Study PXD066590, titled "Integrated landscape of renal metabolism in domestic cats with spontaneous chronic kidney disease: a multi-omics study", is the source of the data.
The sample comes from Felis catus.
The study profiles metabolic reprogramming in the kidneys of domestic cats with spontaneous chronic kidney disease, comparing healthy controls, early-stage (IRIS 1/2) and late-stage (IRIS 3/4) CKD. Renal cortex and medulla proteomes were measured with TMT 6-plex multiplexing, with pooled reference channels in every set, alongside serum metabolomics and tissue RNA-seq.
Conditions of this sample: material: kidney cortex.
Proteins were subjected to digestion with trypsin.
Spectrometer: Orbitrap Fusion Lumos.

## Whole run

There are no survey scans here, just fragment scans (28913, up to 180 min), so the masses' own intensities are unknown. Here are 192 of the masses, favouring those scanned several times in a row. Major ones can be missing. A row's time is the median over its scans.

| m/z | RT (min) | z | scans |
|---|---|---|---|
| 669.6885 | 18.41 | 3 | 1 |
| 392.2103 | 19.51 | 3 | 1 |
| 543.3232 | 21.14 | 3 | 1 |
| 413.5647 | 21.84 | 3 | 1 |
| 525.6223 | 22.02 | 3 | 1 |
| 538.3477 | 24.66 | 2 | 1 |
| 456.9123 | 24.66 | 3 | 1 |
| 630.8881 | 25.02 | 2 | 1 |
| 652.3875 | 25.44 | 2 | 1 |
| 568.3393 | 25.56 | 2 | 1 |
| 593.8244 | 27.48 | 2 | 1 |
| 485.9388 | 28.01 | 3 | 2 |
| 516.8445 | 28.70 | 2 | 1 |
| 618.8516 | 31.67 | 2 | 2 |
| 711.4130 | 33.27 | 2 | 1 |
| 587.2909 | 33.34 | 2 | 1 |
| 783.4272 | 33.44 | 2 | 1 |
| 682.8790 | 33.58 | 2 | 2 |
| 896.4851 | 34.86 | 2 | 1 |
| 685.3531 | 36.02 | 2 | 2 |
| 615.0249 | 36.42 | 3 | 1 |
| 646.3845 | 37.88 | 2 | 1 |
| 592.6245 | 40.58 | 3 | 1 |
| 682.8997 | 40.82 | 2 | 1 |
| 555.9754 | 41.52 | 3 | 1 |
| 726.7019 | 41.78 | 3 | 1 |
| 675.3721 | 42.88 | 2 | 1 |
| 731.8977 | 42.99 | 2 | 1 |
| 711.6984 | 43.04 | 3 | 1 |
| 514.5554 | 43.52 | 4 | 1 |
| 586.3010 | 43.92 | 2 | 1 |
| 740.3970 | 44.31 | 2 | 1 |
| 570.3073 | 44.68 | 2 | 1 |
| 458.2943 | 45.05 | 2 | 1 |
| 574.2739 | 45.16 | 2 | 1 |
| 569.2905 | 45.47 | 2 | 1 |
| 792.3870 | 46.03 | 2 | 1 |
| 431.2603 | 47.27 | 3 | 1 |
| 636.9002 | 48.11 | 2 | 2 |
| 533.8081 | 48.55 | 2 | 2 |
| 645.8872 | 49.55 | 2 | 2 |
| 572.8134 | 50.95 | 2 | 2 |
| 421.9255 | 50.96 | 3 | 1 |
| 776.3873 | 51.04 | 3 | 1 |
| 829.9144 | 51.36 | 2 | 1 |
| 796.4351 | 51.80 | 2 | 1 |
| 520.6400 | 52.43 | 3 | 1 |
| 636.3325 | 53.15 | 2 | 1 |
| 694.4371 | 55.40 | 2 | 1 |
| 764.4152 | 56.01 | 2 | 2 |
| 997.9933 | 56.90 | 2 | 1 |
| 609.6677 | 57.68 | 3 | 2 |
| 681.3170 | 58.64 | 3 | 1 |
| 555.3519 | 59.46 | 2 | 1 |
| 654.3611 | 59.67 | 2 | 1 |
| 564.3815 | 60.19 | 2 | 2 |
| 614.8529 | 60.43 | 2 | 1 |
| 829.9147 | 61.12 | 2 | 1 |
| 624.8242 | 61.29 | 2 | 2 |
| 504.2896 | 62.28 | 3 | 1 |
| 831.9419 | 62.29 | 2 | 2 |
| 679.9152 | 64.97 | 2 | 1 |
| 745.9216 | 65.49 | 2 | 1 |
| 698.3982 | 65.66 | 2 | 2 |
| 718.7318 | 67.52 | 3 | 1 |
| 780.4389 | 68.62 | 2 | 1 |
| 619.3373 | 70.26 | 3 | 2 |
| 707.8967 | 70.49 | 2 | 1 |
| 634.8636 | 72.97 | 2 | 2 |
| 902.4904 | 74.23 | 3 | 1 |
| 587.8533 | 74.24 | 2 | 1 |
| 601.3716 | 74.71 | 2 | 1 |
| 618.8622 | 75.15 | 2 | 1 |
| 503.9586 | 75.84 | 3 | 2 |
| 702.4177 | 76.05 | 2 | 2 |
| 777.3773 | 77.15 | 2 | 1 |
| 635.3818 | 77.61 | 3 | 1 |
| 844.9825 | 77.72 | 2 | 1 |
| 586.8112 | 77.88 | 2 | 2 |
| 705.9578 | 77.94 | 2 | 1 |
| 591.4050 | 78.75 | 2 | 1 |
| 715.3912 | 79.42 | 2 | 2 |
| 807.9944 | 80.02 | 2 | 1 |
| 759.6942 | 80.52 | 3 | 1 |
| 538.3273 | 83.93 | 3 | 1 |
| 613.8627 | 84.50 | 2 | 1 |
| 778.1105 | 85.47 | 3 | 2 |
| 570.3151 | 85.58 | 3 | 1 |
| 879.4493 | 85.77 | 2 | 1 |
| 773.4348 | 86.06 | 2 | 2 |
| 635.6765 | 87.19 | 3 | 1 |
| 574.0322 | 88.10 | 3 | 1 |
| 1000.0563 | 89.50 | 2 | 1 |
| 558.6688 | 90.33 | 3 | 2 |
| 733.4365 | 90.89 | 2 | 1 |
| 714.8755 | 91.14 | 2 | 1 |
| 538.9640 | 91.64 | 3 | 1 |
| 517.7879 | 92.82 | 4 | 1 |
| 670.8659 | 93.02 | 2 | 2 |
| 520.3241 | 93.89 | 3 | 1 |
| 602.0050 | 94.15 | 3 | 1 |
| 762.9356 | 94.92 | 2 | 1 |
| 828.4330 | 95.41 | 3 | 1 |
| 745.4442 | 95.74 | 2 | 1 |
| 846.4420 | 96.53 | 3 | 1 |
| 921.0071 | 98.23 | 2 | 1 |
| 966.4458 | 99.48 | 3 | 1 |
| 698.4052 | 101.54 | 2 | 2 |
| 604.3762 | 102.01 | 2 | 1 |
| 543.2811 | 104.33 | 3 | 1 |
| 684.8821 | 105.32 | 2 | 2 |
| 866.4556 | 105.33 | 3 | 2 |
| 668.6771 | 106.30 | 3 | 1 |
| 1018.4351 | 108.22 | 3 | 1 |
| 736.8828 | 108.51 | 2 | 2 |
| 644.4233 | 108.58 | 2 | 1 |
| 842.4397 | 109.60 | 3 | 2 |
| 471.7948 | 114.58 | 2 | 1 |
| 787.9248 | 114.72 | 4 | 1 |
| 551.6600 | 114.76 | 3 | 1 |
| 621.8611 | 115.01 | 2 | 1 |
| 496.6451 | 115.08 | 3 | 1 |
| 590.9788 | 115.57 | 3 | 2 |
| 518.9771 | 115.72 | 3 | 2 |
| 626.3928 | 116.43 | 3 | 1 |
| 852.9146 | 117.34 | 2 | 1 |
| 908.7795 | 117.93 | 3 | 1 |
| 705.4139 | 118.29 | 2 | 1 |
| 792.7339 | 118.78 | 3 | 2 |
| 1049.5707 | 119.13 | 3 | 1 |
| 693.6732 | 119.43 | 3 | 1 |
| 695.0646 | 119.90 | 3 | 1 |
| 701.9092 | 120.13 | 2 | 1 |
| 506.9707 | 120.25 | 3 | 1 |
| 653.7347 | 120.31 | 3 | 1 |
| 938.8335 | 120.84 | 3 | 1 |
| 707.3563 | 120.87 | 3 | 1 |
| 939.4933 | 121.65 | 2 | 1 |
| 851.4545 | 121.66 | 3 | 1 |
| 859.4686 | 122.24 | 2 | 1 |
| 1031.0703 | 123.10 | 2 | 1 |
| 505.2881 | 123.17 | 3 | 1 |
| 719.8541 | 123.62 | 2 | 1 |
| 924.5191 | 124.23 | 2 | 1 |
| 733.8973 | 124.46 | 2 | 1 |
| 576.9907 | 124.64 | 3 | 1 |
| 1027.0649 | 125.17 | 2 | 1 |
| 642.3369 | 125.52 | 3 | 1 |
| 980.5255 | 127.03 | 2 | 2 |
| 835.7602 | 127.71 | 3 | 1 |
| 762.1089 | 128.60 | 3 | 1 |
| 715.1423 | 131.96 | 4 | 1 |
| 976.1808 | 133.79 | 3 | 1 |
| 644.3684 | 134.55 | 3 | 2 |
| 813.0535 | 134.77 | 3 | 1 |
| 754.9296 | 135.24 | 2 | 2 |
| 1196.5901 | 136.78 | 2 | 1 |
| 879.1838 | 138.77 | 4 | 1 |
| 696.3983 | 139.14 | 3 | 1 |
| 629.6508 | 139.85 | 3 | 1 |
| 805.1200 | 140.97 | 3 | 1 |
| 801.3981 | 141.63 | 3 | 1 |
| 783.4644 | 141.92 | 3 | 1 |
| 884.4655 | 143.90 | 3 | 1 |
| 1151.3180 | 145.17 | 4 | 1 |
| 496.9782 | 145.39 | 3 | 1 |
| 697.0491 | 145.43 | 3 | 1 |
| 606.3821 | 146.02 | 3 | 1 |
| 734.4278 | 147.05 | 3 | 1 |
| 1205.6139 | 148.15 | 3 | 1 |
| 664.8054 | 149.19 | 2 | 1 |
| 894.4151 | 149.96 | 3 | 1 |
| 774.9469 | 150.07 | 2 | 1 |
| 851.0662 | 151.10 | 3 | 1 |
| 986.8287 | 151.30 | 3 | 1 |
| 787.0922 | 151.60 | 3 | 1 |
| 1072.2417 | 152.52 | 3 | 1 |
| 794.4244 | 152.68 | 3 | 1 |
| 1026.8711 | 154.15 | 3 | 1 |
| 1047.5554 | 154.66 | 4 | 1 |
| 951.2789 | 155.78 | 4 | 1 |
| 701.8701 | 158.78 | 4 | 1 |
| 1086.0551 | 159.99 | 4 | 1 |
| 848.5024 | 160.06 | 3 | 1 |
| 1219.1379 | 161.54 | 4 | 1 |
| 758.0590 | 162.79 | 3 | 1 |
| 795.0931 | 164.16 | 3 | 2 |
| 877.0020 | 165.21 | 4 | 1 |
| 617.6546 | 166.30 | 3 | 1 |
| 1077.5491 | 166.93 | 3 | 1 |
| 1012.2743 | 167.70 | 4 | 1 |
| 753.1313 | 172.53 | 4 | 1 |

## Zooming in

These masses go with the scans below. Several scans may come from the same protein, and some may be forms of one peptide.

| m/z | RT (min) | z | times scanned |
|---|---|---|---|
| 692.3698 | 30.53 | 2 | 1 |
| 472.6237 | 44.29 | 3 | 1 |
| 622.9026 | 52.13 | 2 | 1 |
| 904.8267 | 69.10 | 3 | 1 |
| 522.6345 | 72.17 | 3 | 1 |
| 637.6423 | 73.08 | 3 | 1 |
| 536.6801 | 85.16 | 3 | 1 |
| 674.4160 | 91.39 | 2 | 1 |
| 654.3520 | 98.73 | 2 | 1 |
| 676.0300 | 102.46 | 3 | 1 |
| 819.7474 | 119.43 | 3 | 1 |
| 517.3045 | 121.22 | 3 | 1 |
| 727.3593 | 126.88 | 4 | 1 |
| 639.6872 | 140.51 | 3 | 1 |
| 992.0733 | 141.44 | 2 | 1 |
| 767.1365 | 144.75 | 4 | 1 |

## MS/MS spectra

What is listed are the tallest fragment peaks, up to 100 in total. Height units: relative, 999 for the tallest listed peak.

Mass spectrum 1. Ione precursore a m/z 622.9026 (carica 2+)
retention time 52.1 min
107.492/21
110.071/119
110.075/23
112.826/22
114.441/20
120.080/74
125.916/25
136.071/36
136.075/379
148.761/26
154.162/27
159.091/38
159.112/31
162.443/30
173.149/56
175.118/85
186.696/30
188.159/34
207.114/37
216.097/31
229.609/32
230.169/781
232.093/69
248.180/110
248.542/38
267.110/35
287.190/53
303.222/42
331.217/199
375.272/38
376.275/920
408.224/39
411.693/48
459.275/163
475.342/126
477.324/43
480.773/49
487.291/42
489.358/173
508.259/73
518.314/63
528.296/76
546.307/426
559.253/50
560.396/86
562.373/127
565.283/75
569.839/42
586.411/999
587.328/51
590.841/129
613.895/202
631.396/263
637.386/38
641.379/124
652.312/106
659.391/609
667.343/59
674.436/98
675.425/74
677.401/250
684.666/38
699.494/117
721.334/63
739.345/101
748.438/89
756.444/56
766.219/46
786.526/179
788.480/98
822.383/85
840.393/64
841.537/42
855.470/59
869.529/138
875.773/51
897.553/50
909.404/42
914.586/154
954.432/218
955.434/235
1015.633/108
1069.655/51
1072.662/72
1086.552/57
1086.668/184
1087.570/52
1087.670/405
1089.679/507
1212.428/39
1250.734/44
Peak assignments:
- y1, 376.275
- y2, 489.358
- y3, 586.411
- y4, 699.494
- y5, 786.526
- y6, 914.586
- b1, 331.217
- b2, 459.275
- b3, 546.307
- b4, 659.391
- b5, 756.444
- b6, 869.529
- y6-NH3, 897.553
- b3-H2O, 528.296
- b4-H2O, 641.379
- a1, 303.222
- a3, 518.314
- a4, 631.396
- a6, 841.537
- p-H2O++, 613.895
- int(QS), 216.097
- intact tag, 230.169
Proposed sequence: [TMT6plex]-TQSLPIK[TMT6plex]
Reliability: 99%
From: Major facilitator superfamily (MFS) profile domain-containing protein (SLC17A1, A0ABI7YFQ8)

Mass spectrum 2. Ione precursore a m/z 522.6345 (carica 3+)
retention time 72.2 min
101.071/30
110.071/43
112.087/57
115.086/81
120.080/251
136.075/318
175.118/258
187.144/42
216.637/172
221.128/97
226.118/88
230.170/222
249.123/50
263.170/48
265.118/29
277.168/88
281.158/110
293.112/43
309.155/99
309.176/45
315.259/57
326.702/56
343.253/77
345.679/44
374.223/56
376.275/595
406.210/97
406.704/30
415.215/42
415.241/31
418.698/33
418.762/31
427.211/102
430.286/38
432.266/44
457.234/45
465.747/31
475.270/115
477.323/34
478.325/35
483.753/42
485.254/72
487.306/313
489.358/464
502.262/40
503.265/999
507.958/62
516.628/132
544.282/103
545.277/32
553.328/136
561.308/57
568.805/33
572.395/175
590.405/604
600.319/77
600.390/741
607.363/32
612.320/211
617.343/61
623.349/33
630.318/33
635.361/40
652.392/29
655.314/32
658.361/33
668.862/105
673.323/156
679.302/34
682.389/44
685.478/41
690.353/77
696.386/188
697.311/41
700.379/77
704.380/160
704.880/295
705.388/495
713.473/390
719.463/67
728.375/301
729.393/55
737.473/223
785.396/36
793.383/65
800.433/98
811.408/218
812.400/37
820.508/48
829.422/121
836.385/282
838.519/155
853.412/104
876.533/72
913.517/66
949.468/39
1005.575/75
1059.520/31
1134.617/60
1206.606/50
Peak assignments:
- y1, 376.275
- y2, 489.358
- y3, 590.405
- y4, 737.473
- y5, 838.519
- b2, 374.223
- b3, 503.265
- b4, 600.319
- b5, 728.375
- b6, 829.422
- y3-H2O, 572.395
- y4-H2O, 719.463
- y5-H2O, 820.508
- b3-H2O, 485.254
- b6-H2O, 811.408
- b6-NH3, 812.400
- b8-H2O, 1059.520
- a3, 475.270
- a5, 700.379
- p-H2O+++, 516.628
- imm(Q), 101.071
- imm(F), 120.080
- intact tag, 230.170
Proposed sequence: [TMT6plex]-SGEPQTFTLK[TMT6plex]
Reliability: 99%
From: Integrin beta-1 (ITGB1, P53713)

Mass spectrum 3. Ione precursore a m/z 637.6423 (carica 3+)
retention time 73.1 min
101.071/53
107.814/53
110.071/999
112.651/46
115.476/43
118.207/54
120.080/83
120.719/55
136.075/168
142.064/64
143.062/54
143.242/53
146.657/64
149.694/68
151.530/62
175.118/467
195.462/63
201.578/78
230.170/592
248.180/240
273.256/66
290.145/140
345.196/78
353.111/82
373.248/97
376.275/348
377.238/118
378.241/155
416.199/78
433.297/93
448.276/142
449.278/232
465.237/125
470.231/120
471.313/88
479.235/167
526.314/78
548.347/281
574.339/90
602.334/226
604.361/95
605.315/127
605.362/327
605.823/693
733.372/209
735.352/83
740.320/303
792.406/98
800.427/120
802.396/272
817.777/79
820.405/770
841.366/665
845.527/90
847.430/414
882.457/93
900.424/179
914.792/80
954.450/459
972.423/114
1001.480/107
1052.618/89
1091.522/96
Peak assignments:
- y1, 175.118
- y2, 290.145
- y6, 740.320
- y7, 841.366
- y8, 954.450
- b1, 345.196
- b4, 602.334
- b5, 733.372
- b6, 820.405
- b7++, 479.235
- b6-H2O, 802.396
- b7-H2O++, 470.231
- a4, 574.339
- a6, 792.406
- imm(H), 110.071
- imm(Y), 136.075
- intact tag, 230.170
Proposed sequence: [TMT6plex]-DLGSMSHLTGYETDR
Reliability: 99%
From: Ubiquinone biosynthesis monooxygenase COQ6, mitochondrial (COQ6, A0ABI8A7L1)

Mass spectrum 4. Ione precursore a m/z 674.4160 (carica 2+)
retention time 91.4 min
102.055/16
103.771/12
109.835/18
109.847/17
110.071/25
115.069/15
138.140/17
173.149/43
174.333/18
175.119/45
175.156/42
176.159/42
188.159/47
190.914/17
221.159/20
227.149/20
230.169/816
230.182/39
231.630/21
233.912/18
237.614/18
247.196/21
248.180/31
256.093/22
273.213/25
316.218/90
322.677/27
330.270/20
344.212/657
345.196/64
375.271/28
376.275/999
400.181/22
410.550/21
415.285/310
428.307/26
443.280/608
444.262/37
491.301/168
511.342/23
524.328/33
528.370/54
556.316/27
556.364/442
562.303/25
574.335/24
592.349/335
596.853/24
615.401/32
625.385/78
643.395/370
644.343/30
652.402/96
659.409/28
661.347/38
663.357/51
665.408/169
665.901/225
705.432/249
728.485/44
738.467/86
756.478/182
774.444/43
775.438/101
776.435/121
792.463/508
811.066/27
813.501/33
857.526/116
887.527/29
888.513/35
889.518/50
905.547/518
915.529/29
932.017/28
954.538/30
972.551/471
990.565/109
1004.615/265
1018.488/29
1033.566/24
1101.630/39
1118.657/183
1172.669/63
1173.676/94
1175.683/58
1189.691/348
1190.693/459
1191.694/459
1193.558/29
Peak assignments:
- y1, 376.275
- y2, 491.301
- y3, 592.349
- y4, 705.432
- y5, 792.463
- y6, 905.547
- y7, 1004.615
- b1, 344.212
- b2, 443.280
- b3, 556.364
- b4, 643.395
- b5, 756.478
- b6, 857.526
- b7, 972.551
- y3-H2O, 574.335
- y5-NH3, 775.438
- y6-NH3, 888.513
- b4-H2O, 625.385
- b5-H2O, 738.467
- b7-H2O, 954.538
- a1, 316.218
- a2, 415.285
- a3, 528.370
- a4, 615.401
- a5, 728.485
- p-H2O++, 665.408
- p-NH3++, 665.901
- intact tag, 230.169
Proposed sequence: [TMT6plex]-NVLSLTDK[TMT6plex]
Reliability: 99%
From: Integrin beta-1 (ITGB1, P53713)

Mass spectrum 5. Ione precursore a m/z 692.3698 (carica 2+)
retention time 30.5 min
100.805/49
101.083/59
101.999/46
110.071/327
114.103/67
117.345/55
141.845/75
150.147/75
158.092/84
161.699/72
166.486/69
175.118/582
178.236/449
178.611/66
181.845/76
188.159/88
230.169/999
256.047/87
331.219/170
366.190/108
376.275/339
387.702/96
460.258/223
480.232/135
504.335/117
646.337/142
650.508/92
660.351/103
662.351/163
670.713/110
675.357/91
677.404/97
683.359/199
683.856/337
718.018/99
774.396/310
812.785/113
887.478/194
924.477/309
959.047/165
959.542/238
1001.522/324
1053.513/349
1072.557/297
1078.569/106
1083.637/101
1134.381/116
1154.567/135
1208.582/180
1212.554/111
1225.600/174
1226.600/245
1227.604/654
Peak assignments:
- y1, 175.118
- y7, 924.477
- y8, 1053.513
- b1, 331.219
- b2, 460.258
- b3, 646.337
- b4, 774.396
- b5, 887.478
- b6, 1001.522
- b7, 1072.557
- y1-NH3, 158.092
- y3-NH3, 366.190
- y4-NH3, 480.232
- p-H2O++, 683.359
- p-NH3++, 683.856
- imm(H), 110.071
- intact tag, 230.169
Proposed sequence: [TMT6plex]-TEWQLNAHR
Reliability: 99%
From: Collagen type XII alpha 1 chain (COL12A1, A0ABI7XGY5)

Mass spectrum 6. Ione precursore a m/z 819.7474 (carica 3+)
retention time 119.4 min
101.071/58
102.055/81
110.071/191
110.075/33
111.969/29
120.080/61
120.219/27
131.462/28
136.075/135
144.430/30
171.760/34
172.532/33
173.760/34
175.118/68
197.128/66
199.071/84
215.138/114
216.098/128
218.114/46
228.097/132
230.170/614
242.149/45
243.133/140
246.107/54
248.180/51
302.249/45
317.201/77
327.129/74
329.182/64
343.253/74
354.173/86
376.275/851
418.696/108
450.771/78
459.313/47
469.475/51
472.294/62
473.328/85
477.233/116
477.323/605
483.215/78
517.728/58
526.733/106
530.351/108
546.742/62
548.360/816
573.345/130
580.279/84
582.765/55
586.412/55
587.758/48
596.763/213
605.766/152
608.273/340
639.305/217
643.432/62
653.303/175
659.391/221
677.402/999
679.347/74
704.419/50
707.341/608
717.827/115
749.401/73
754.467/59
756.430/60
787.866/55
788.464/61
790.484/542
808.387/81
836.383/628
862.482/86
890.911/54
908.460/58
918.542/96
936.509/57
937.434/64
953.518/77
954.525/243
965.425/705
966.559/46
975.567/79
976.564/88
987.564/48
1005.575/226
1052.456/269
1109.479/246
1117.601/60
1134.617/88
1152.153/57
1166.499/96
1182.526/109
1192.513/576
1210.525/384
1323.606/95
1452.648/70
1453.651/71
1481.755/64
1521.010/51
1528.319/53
Peak assignments:
- y1, 376.275
- y2, 477.323
- y3, 548.360
- y4, 677.402
- y5, 790.484
- y6, 918.542
- y7, 1005.575
- y8, 1134.617
- b1, 317.201
- b2, 477.233
- b3, 608.273
- b4, 707.341
- b5, 836.383
- b6, 965.425
- b7, 1052.456
- b8, 1109.479
- b9, 1210.525
- b10, 1323.606
- b11, 1452.648
- y2-H2O, 459.313
- y3-H2O, 530.351
- y4-H2O, 659.391
- y6-H2O++, 450.771
- y7-H2O, 987.564
- y8-NH3, 1117.601
- b9-H2O, 1192.513
- a3, 580.279
- a4, 679.347
- a5, 808.387
- a6, 937.434
- a9, 1182.526
- int(TL-H2O), 197.128
- int(TL), 215.138
- int(SQ), 216.098
- int(SGT-H2O), 228.097
- int(QL), 242.149
- int(LE), 243.133
- int(SGT), 246.107
- int(SQL), 329.182
- imm(Q), 101.071
- imm(E), 102.055
- intact tag, 230.170
- b11 isotope, 1453.651
Proposed sequence: [TMT6plex]-SC[Carbamidomethyl]MVEESGTLESQLEATK[TMT6plex]
Reliability: 99%
From: Spectrin alpha, non-erythrocytic 1 (SPTAN1, A0ABI8AFX9)

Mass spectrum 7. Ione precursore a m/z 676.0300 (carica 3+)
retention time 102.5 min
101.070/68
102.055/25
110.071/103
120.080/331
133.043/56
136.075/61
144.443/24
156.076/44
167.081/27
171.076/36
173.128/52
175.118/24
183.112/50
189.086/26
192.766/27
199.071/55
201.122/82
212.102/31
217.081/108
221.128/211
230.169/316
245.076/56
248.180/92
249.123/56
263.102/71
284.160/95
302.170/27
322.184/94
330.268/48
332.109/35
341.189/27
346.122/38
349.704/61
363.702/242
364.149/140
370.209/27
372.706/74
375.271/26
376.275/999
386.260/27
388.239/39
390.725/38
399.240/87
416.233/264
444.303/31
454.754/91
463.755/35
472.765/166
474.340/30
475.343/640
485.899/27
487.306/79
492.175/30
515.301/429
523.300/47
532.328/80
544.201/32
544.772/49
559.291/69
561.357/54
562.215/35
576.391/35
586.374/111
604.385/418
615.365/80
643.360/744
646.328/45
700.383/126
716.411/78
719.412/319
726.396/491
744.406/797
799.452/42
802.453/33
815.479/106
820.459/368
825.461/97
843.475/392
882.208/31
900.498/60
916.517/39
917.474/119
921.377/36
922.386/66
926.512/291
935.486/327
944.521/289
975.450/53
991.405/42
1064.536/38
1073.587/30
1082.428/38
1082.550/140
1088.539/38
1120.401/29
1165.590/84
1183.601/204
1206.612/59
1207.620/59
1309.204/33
Peak assignments:
- y1, 376.275
- y2, 475.343
- y3, 604.385
- y4, 719.412
- y5, 820.459
- y6, 935.486
- y7, 1082.550
- y8, 1183.601
- b2, 416.233
- b3, 515.301
- b4, 643.360
- b5, 744.406
- b6, 843.475
- b7, 944.521
- b9, 1206.612
- y3-H2O, 586.374
- y5-H2O, 802.453
- y6-H2O, 917.474
- y7-H2O, 1064.536
- y8-H2O, 1165.590
- b5-H2O, 726.396
- b6-H2O, 825.461
- b7-H2O, 926.512
- b8-H2O, 1073.587
- a2, 388.239
- a3, 487.306
- a4, 615.365
- a5, 716.411
- a6, 815.479
- int(TV-CO), 173.128
- int(TV-H2O), 183.112
- int(DT-CO), 189.086
- int(DT-H2O), 199.071
- int(TV), 201.122
- int(DT), 217.081
- int(TF-CO), 221.128
- int(DE), 245.076
- int(TF), 249.123
- int(FD), 263.102
- int(TVT-H2O), 284.160
- int(TVT), 302.170
- int(DTD), 332.109
- int(TDE), 346.122
- int(TFD), 364.149
- imm(Q), 101.070
- imm(E), 102.055
- imm(F), 120.080
- intact tag, 230.169
- b9 isotope, 1207.620
Proposed sequence: [TMT6plex]-GEVQTVTFDTDEVK[TMT6plex]
Reliability: 99%
From: Collagen type XII alpha 1 chain (COL12A1, A0ABI7XGY5)

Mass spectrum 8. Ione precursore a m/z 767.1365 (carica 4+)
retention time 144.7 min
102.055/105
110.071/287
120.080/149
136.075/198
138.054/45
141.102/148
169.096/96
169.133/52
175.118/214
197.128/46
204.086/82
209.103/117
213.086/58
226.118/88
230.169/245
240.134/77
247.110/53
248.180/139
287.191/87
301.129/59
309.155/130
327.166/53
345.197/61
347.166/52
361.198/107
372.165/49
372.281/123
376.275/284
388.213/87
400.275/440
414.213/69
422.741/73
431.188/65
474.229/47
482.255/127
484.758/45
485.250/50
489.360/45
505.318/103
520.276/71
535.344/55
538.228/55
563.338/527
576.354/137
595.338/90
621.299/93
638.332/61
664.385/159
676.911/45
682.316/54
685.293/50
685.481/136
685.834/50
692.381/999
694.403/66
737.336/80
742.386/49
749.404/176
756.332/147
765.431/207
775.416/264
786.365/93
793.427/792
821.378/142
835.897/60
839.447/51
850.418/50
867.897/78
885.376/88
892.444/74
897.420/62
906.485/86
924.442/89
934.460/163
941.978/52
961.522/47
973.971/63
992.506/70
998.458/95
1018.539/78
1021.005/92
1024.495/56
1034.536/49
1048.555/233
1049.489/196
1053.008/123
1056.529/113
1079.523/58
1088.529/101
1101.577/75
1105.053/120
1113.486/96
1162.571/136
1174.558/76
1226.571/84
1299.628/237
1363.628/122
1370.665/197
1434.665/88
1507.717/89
Peak assignments:
- y1, 175.118
- y4, 538.228
- y5, 685.293
- y6, 756.332
- y7, 885.376
- y8, 998.458
- y9, 1113.486
- y10, 1226.571
- y11, 1363.628
- y11++, 682.316
- y12, 1434.665
- y13++, 786.365
- y14++, 867.897
- y15++, 924.442
- y16++, 973.971
- y17++, 1024.495
- y18++, 1053.008
- y19++, 1088.529
- b1, 287.191
- b2, 400.275
- b3, 563.338
- b4, 692.381
- b5, 793.427
- b7, 961.522
- b8, 1018.539
- b17++, 1034.536
- y4-CH4SO, 474.229
- y5-CH4SO, 621.299
- y7-CH4SO, 821.378
- y8-CH4SO, 934.460
- y9-CH4SO, 1049.489
- y10-CH4SO, 1162.571
- y11-CH4SO, 1299.628
- y12-CH4SO, 1370.665
- y13-CH4SO, 1507.717
- y14-CH4SO++, 835.897
- y15-CH4SO++, 892.444
- y16-CH4SO++, 941.978
- y18-CH4SO++, 1021.005
- y19-CH4SO++, 1056.529
- y19-H2O++, 1079.523
- b5-H2O, 775.416
- b9-H2O, 1101.577
- a2, 372.281
- a3, 535.344
- a4, 664.385
- a5, 765.431
- int(PA-CO), 141.102
- int(PA), 169.096
- int(HA), 209.103
- int(PAG), 226.118
- int(YH), 301.129
- int(TPAG), 327.166
- int(YHA), 372.165
- int(LYH), 414.213
- int(LYHA), 485.250
- imm(E), 102.055
- imm(H), 110.071
- imm(F), 120.080
- imm(Y), 136.075
- intact tag, 230.169
Proposed sequence: [TMT6plex]-GIYETPAGTVLYHAHLDIEAFTM[Oxidation]DR
Reliability: 99%
From: argininosuccinate synthase (ASS1, A0ABI7Y4R5)

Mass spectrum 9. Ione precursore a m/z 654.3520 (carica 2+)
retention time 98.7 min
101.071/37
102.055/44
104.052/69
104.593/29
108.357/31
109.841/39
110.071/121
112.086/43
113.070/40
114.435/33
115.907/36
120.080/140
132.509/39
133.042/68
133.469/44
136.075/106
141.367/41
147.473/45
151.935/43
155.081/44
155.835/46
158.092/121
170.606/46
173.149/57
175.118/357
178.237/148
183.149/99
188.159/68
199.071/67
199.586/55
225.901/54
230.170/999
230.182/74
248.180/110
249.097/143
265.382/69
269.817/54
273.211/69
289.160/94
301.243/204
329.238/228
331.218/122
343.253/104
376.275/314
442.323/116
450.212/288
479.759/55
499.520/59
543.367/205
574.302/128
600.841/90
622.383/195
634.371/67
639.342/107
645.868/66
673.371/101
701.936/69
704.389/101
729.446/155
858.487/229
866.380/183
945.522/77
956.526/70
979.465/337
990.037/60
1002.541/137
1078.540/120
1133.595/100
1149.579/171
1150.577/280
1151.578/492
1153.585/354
Peak assignments:
- y1, 175.118
- y4, 450.212
- y7, 866.380
- y8, 979.465
- b1, 329.238
- b2, 442.323
- b3, 543.367
- b4, 729.446
- b5, 858.487
- b6, 945.522
- b7, 1002.541
- b8, 1133.595
- y1-NH3, 158.092
- a1, 301.243
- imm(E), 102.055
- imm(M), 104.052
- imm(R-NH3), 112.086
- intact tag, 230.170
Proposed sequence: [TMT6plex]-VLTWESGMR
Reliability: 99%
From: Collagen type XII alpha 1 chain (COL12A1, A0ABI7XGY5)

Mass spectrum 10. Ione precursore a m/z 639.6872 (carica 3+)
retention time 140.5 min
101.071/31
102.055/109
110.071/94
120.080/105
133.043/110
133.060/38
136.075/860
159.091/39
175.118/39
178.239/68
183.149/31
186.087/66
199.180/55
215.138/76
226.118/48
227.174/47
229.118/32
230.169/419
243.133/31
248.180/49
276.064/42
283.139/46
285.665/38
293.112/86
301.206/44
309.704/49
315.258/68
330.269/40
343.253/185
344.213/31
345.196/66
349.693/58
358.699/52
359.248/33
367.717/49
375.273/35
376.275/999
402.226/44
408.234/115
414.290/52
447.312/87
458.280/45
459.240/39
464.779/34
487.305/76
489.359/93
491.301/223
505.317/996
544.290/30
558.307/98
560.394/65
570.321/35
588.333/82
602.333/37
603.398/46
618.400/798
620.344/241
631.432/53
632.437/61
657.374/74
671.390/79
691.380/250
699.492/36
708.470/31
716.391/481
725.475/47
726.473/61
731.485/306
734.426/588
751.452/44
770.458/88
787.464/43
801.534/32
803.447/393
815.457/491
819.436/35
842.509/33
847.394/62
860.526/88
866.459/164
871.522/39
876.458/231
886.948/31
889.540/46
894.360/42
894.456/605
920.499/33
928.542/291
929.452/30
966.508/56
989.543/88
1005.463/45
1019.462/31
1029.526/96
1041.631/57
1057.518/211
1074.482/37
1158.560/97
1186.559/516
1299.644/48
Peak assignments:
- y1, 376.275
- y2, 505.317
- y3, 618.400
- y3++, 309.704
- y4, 731.485
- y5, 860.526
- b1, 343.253
- b4, 734.426
- b5, 894.456
- b6, 1057.518
- b7, 1186.559
- b8, 1299.644
- y1-NH3, 359.248
- y2-H2O, 487.305
- y5-H2O, 842.509
- a1, 315.258
- a5, 866.459
- a6, 1029.526
- a7, 1158.560
- int(II-CO), 199.180
- int(EI-CO), 215.138
- int(II), 227.174
- int(ID), 229.118
- int(EI), 243.133
- int(DC[Carbamidomethyl]), 276.064
- int(YE), 293.112
- imm(E), 102.055
- imm(C(cam)), 133.043
- imm(Y), 136.075
- intact tag, 230.169
Proposed sequence: [TMT6plex]-IYIDC[Carbamidomethyl]YEIIEK[TMT6plex]
Reliability: 99%
From: Collagen type XII alpha 1 chain (COL12A1, A0ABI7XGY5)

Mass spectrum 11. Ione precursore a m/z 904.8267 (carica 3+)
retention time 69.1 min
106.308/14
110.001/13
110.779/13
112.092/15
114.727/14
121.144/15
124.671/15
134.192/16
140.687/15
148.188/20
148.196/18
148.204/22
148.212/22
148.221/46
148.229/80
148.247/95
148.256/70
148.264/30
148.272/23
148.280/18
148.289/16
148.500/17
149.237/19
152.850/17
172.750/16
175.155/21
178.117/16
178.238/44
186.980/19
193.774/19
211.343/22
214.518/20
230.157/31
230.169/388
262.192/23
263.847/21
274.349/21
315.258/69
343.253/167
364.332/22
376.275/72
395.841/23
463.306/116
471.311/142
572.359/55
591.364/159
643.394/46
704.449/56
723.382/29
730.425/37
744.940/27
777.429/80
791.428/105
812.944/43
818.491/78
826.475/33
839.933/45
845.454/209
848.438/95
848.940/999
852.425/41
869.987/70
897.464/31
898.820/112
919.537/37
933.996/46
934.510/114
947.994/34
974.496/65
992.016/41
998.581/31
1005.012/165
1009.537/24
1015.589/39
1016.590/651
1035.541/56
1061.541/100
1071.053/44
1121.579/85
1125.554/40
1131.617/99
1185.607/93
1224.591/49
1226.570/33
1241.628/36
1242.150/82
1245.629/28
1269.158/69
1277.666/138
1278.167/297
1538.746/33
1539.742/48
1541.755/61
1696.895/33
Peak assignments:
- y1, 376.275
- y2, 463.306
- y3, 591.364
- y4, 704.449
- y5, 818.491
- y6, 919.537
- y7, 1016.590
- y8, 1131.617
- y9++, 744.940
- y10++, 826.475
- y11++, 869.987
- y12++, 934.510
- y13++, 992.016
- y14++, 1035.541
- y15++, 1071.053
- y16++, 1121.579
- y17++, 1185.607
- b1, 343.253
- b2, 471.311
- b3, 572.359
- b4, 643.394
- b5, 730.425
- b6, 845.454
- b7, 974.496
- b9, 1224.591
- b10++, 791.428
- b11++, 848.940
- b12++, 897.464
- b13++, 947.994
- b14++, 1005.012
- y7-H2O, 998.581
- b11-H2O++, 839.933
- a1, 315.258
- p-H2O+++, 898.820
- int(SYK[TMT6plex]D), 723.382
- intact tag, 230.169
Proposed sequence: [TMT6plex]-LQTASDESYK[TMT6plex]DPTNIQSK[TMT6plex]
Reliability: 99%
From: Spectrin alpha, non-erythrocytic 1 (SPTAN1, A0ABI8AFX9)

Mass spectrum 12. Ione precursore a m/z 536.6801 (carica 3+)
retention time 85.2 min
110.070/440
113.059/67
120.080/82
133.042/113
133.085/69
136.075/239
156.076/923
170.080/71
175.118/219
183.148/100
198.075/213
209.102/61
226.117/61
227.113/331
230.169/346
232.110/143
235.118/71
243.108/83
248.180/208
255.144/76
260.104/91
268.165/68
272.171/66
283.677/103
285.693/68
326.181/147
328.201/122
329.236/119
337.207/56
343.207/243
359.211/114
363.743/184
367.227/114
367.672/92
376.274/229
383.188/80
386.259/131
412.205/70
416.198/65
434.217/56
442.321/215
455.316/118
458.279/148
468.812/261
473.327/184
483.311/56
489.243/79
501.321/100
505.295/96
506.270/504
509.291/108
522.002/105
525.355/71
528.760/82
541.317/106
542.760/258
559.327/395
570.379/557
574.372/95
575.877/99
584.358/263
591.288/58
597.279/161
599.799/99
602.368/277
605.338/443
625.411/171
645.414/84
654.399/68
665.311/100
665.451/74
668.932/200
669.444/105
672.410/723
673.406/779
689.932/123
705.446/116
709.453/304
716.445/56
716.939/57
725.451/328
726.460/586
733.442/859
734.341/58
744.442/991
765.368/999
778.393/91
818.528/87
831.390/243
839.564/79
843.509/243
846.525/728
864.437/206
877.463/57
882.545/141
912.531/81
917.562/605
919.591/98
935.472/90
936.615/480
Peak assignments:
- y1, 175.118
- y2, 272.171
- y4++, 363.743
- y5, 839.564
- y6, 936.615
- y6++, 468.812
- y7++, 525.355
- y8++, 575.877
- y9++, 625.411
- b1, 359.211
- b2, 458.279
- b3, 559.327
- b4, 672.410
- b6, 882.545
- b8++, 668.932
- y2-NH3, 255.144
- y4-NH3, 709.453
- y6-NH3, 919.591
- b3-H2O, 541.317
- b4-H2O, 654.399
- intact tag, 230.169
Proposed sequence: [TMT6plex]-EVTLPLPK[TMT6plex]PR
Reliability: 99%
From: Collagen type XII alpha 1 chain (COL12A1, A0ABI7XGY5)

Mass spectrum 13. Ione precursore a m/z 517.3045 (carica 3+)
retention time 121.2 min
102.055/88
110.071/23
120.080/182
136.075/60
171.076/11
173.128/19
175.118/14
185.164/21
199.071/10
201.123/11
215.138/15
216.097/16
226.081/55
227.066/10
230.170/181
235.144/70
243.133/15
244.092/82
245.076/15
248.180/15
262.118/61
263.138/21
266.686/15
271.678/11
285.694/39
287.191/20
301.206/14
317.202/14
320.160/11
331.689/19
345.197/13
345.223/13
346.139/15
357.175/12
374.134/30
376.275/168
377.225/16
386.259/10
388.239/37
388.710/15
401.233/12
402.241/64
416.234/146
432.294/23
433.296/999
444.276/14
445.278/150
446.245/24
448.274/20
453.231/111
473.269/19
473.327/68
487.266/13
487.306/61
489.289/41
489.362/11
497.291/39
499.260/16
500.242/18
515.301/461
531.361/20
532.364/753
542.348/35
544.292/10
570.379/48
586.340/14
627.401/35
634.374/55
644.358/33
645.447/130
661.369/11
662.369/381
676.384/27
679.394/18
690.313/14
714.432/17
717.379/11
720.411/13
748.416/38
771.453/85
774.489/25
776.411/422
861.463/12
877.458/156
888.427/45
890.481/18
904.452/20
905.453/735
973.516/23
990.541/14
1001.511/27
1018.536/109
Peak assignments:
- y1, 376.275
- y2, 433.296
- y3, 532.364
- y3++, 266.686
- y4, 645.447
- y5, 774.489
- b1, 287.191
- b2, 416.234
- b3, 515.301
- b4, 662.369
- b5, 776.411
- b6, 905.453
- b7, 1018.536
- b3-H2O, 497.291
- b4-H2O, 644.358
- b6-NH3, 888.427
- b7-NH3, 1001.511
- a2, 388.239
- a3, 487.306
- a4, 634.374
- a5, 748.416
- a6, 877.458
- a7, 990.541
- int(EL-CO), 215.138
- int(NE-CO), 216.097
- int(NE-H2O), 226.081
- int(EL), 243.133
- int(NE), 244.092
- int(FN), 262.118
- int(NEL), 357.175
- imm(E), 102.055
- imm(F), 120.080
- intact tag, 230.170
Proposed sequence: [TMT6plex]-GEVFNELVGK[TMT6plex]
Reliability: 99%
From: Integrin beta-1 (ITGB1, P53713)

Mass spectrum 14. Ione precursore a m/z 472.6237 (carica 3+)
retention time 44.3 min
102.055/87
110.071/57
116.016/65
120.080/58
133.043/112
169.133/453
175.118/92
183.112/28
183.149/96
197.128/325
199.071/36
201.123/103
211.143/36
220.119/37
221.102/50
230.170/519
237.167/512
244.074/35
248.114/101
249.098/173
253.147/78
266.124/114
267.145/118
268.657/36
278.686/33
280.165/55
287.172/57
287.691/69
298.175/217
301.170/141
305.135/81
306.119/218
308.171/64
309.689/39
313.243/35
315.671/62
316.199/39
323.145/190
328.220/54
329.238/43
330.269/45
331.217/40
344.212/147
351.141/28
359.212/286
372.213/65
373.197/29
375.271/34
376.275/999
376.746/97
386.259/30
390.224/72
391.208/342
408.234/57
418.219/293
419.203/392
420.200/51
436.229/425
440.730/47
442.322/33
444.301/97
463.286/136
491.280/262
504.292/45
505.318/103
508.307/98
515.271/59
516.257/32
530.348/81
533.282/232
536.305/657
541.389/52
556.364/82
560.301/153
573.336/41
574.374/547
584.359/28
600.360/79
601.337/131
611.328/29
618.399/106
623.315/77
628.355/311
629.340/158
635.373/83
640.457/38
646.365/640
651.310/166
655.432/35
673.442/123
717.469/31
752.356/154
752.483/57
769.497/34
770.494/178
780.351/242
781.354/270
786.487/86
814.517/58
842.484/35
Peak assignments:
- y1, 376.275
- y2++, 237.167
- y3, 574.374
- y3++, 287.691
- y4, 673.442
- y5, 770.494
- b2, 266.124
- b3, 323.145
- b4, 436.229
- b5, 533.282
- b5++, 267.145
- b6, 646.365
- b7++, 372.213
- b8, 842.484
- y3-H2O, 556.364
- y3-H2O++, 278.686
- y4-H2O, 655.432
- y4-H2O++, 328.220
- y5-H2O, 752.483
- y5-H2O++, 376.746
- b2-H2O, 248.114
- b2-NH3, 249.098
- b3-H2O, 305.135
- b3-NH3, 306.119
- b4-H2O, 418.219
- b4-NH3, 419.203
- b5-H2O, 515.271
- b5-NH3, 516.257
- b6-H2O, 628.355
- b6-NH3, 629.340
- a4, 408.234
- int(PV-CO), 169.133
- int(VT-H2O), 183.112
- int(IP-CO), 183.149
- int(PV), 197.128
- int(VT), 201.123
- int(IP), 211.143
- int(PVT-H2O), 280.165
- int(PVT), 298.175
- int(HGI), 308.171
- imm(H), 110.071
- intact tag, 230.170
Proposed sequence: QHGIPIPVTPK[TMT6plex]
Reliability: 99%
From: argininosuccinate synthase (ASS1, A0ABI7Y4R5)

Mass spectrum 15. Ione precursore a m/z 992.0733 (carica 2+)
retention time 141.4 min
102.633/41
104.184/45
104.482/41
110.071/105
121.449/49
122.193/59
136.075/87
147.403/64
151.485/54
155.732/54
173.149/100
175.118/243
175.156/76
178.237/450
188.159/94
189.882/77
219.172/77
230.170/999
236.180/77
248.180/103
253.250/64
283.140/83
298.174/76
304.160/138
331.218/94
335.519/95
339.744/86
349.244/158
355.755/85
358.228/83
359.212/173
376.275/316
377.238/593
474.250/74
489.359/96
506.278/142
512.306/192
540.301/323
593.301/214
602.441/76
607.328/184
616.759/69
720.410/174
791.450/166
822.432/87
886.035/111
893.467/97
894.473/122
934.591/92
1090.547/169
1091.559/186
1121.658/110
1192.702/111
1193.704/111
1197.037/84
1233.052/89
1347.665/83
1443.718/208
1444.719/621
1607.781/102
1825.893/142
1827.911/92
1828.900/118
Peak assignments:
- y1, 376.275
- y2, 489.359
- y3, 602.441
- y8, 1121.658
- y9, 1192.702
- b1, 359.212
- b2, 506.278
- b3, 607.328
- b4, 720.410
- b5, 791.450
- a1, 331.218
- intact tag, 230.170
- y9 isotope, 1193.704
Proposed sequence: [TMT6plex]-EFTLAASTTETLLK[TMT6plex]
Reliability: 99%
From: Collagen type XII alpha 1 chain (COL12A1, A0ABI7XGY5)

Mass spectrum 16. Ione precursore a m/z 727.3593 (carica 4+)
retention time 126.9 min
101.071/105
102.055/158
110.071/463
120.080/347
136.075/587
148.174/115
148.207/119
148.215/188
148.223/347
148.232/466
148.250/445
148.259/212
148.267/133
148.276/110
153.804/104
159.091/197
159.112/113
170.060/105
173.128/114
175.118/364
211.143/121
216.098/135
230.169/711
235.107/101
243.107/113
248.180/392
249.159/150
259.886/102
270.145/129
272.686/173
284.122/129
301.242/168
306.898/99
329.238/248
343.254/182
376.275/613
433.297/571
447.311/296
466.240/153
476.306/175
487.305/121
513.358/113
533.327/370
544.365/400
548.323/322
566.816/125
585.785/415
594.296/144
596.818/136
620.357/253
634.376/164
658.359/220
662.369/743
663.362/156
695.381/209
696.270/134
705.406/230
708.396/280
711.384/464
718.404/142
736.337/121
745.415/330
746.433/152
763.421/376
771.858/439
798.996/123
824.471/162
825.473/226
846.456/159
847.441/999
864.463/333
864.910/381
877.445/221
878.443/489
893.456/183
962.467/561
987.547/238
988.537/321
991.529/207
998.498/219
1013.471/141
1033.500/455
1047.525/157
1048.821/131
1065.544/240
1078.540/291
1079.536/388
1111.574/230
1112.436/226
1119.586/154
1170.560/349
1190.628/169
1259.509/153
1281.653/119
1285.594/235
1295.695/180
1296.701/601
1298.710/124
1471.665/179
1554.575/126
Peak assignments:
- y1, 175.118
- y3, 466.240
- y4, 594.296
- y7, 847.441
- y8, 962.467
- y9, 1033.500
- y10, 1170.560
- y10++, 585.785
- y11, 1285.594
- y12, 1471.665
- y12++, 736.337
- y13++, 771.858
- y15++, 864.910
- b1, 329.238
- b2, 476.306
- b3, 533.327
- b4, 662.369
- b5, 763.421
- b6, 864.463
- b8, 1065.544
- y18-NH3++, 1013.471
- b6-H2O, 846.456
- b8-H2O, 1047.525
- a1, 301.242
- a4, 634.376
- imm(Q), 101.071
- imm(E), 102.055
- imm(H), 110.071
- imm(F), 120.080
- imm(Y), 136.075
- imm(W), 159.091
- intact tag, 230.169
Proposed sequence: [TMT6plex]-VFGETTNSLSVAWDHADGPVQQYR
Reliability: 99%
From: Collagen type XII alpha 1 chain (COL12A1, A0ABI7XGY5)

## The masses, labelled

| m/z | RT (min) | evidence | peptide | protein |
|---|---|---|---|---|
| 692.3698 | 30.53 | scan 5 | [TMT6plex]-TEWQLNAHR | COL12A1 |
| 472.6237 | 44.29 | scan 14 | QHGIPIPVTPK[TMT6plex] | ASS1 |
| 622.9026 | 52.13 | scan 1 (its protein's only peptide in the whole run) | [TMT6plex]-TQSLPIK[TMT6plex] | SLC17A1 (rests on one peptide) |
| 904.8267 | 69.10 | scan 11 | [TMT6plex]-LQTASDESYK[TMT6plex]DPTNIQSK[TMT6plex] | SPTAN1 |
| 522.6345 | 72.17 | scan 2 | [TMT6plex]-SGEPQTFTLK[TMT6plex] | ITGB1 |
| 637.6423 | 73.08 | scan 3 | [TMT6plex]-DLGSMSHLTGYETDR | COQ6 |
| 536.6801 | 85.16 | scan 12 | [TMT6plex]-EVTLPLPK[TMT6plex]PR | COL12A1 |
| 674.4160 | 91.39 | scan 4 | [TMT6plex]-NVLSLTDK[TMT6plex] | ITGB1 |
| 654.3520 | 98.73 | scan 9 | [TMT6plex]-VLTWESGMR | COL12A1 |
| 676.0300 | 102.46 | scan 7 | [TMT6plex]-GEVQTVTFDTDEVK[TMT6plex] | COL12A1 |
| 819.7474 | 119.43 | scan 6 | [TMT6plex]-SC[Carbamidomethyl]MVEESGTLESQLEATK[TMT6plex] | SPTAN1 |
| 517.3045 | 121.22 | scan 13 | [TMT6plex]-GEVFNELVGK[TMT6plex] | ITGB1 |
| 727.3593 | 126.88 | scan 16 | [TMT6plex]-VFGETTNSLSVAWDHADGPVQQYR | COL12A1 |
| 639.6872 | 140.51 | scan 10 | [TMT6plex]-IYIDC[Carbamidomethyl]YEIIEK[TMT6plex] | COL12A1 |
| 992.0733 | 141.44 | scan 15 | [TMT6plex]-EFTLAASTTETLLK[TMT6plex] | COL12A1 |
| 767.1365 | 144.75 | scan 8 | [TMT6plex]-GIYETPAGTVLYHAHLDIEAFTM[Oxidation]DR | ASS1 |

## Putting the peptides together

- Scans 2, 4 and 13: 3 peptides of Integrin beta-1 (ITGB1, P53713). These scans cover residues 125-134 and 221-238 of its 798 residues.
- Scans 5, 7, 9, 10, 12, 15 and 16: 7 peptides of Collagen type XII alpha 1 chain (COL12A1, A0ABI7XGY5). These scans cover residues 69-82, 1249-1257, 1561-1570, 2032-2055, 2413-2421, 2627-2640 and 2661-2671 of its 3062 residues.
- Scans 6 and 11: 2 peptides of Spectrin alpha, non-erythrocytic 1 (SPTAN1, A0ABI8AFX9). These scans cover residues 1571-1588 and 2232-2249 of its 2472 residues.
- Scans 8 and 14: 2 peptides of argininosuccinate synthase (ASS1, A0ABI7Y4R5). These scans cover residues 217-227 and 331-355 of its 463 residues.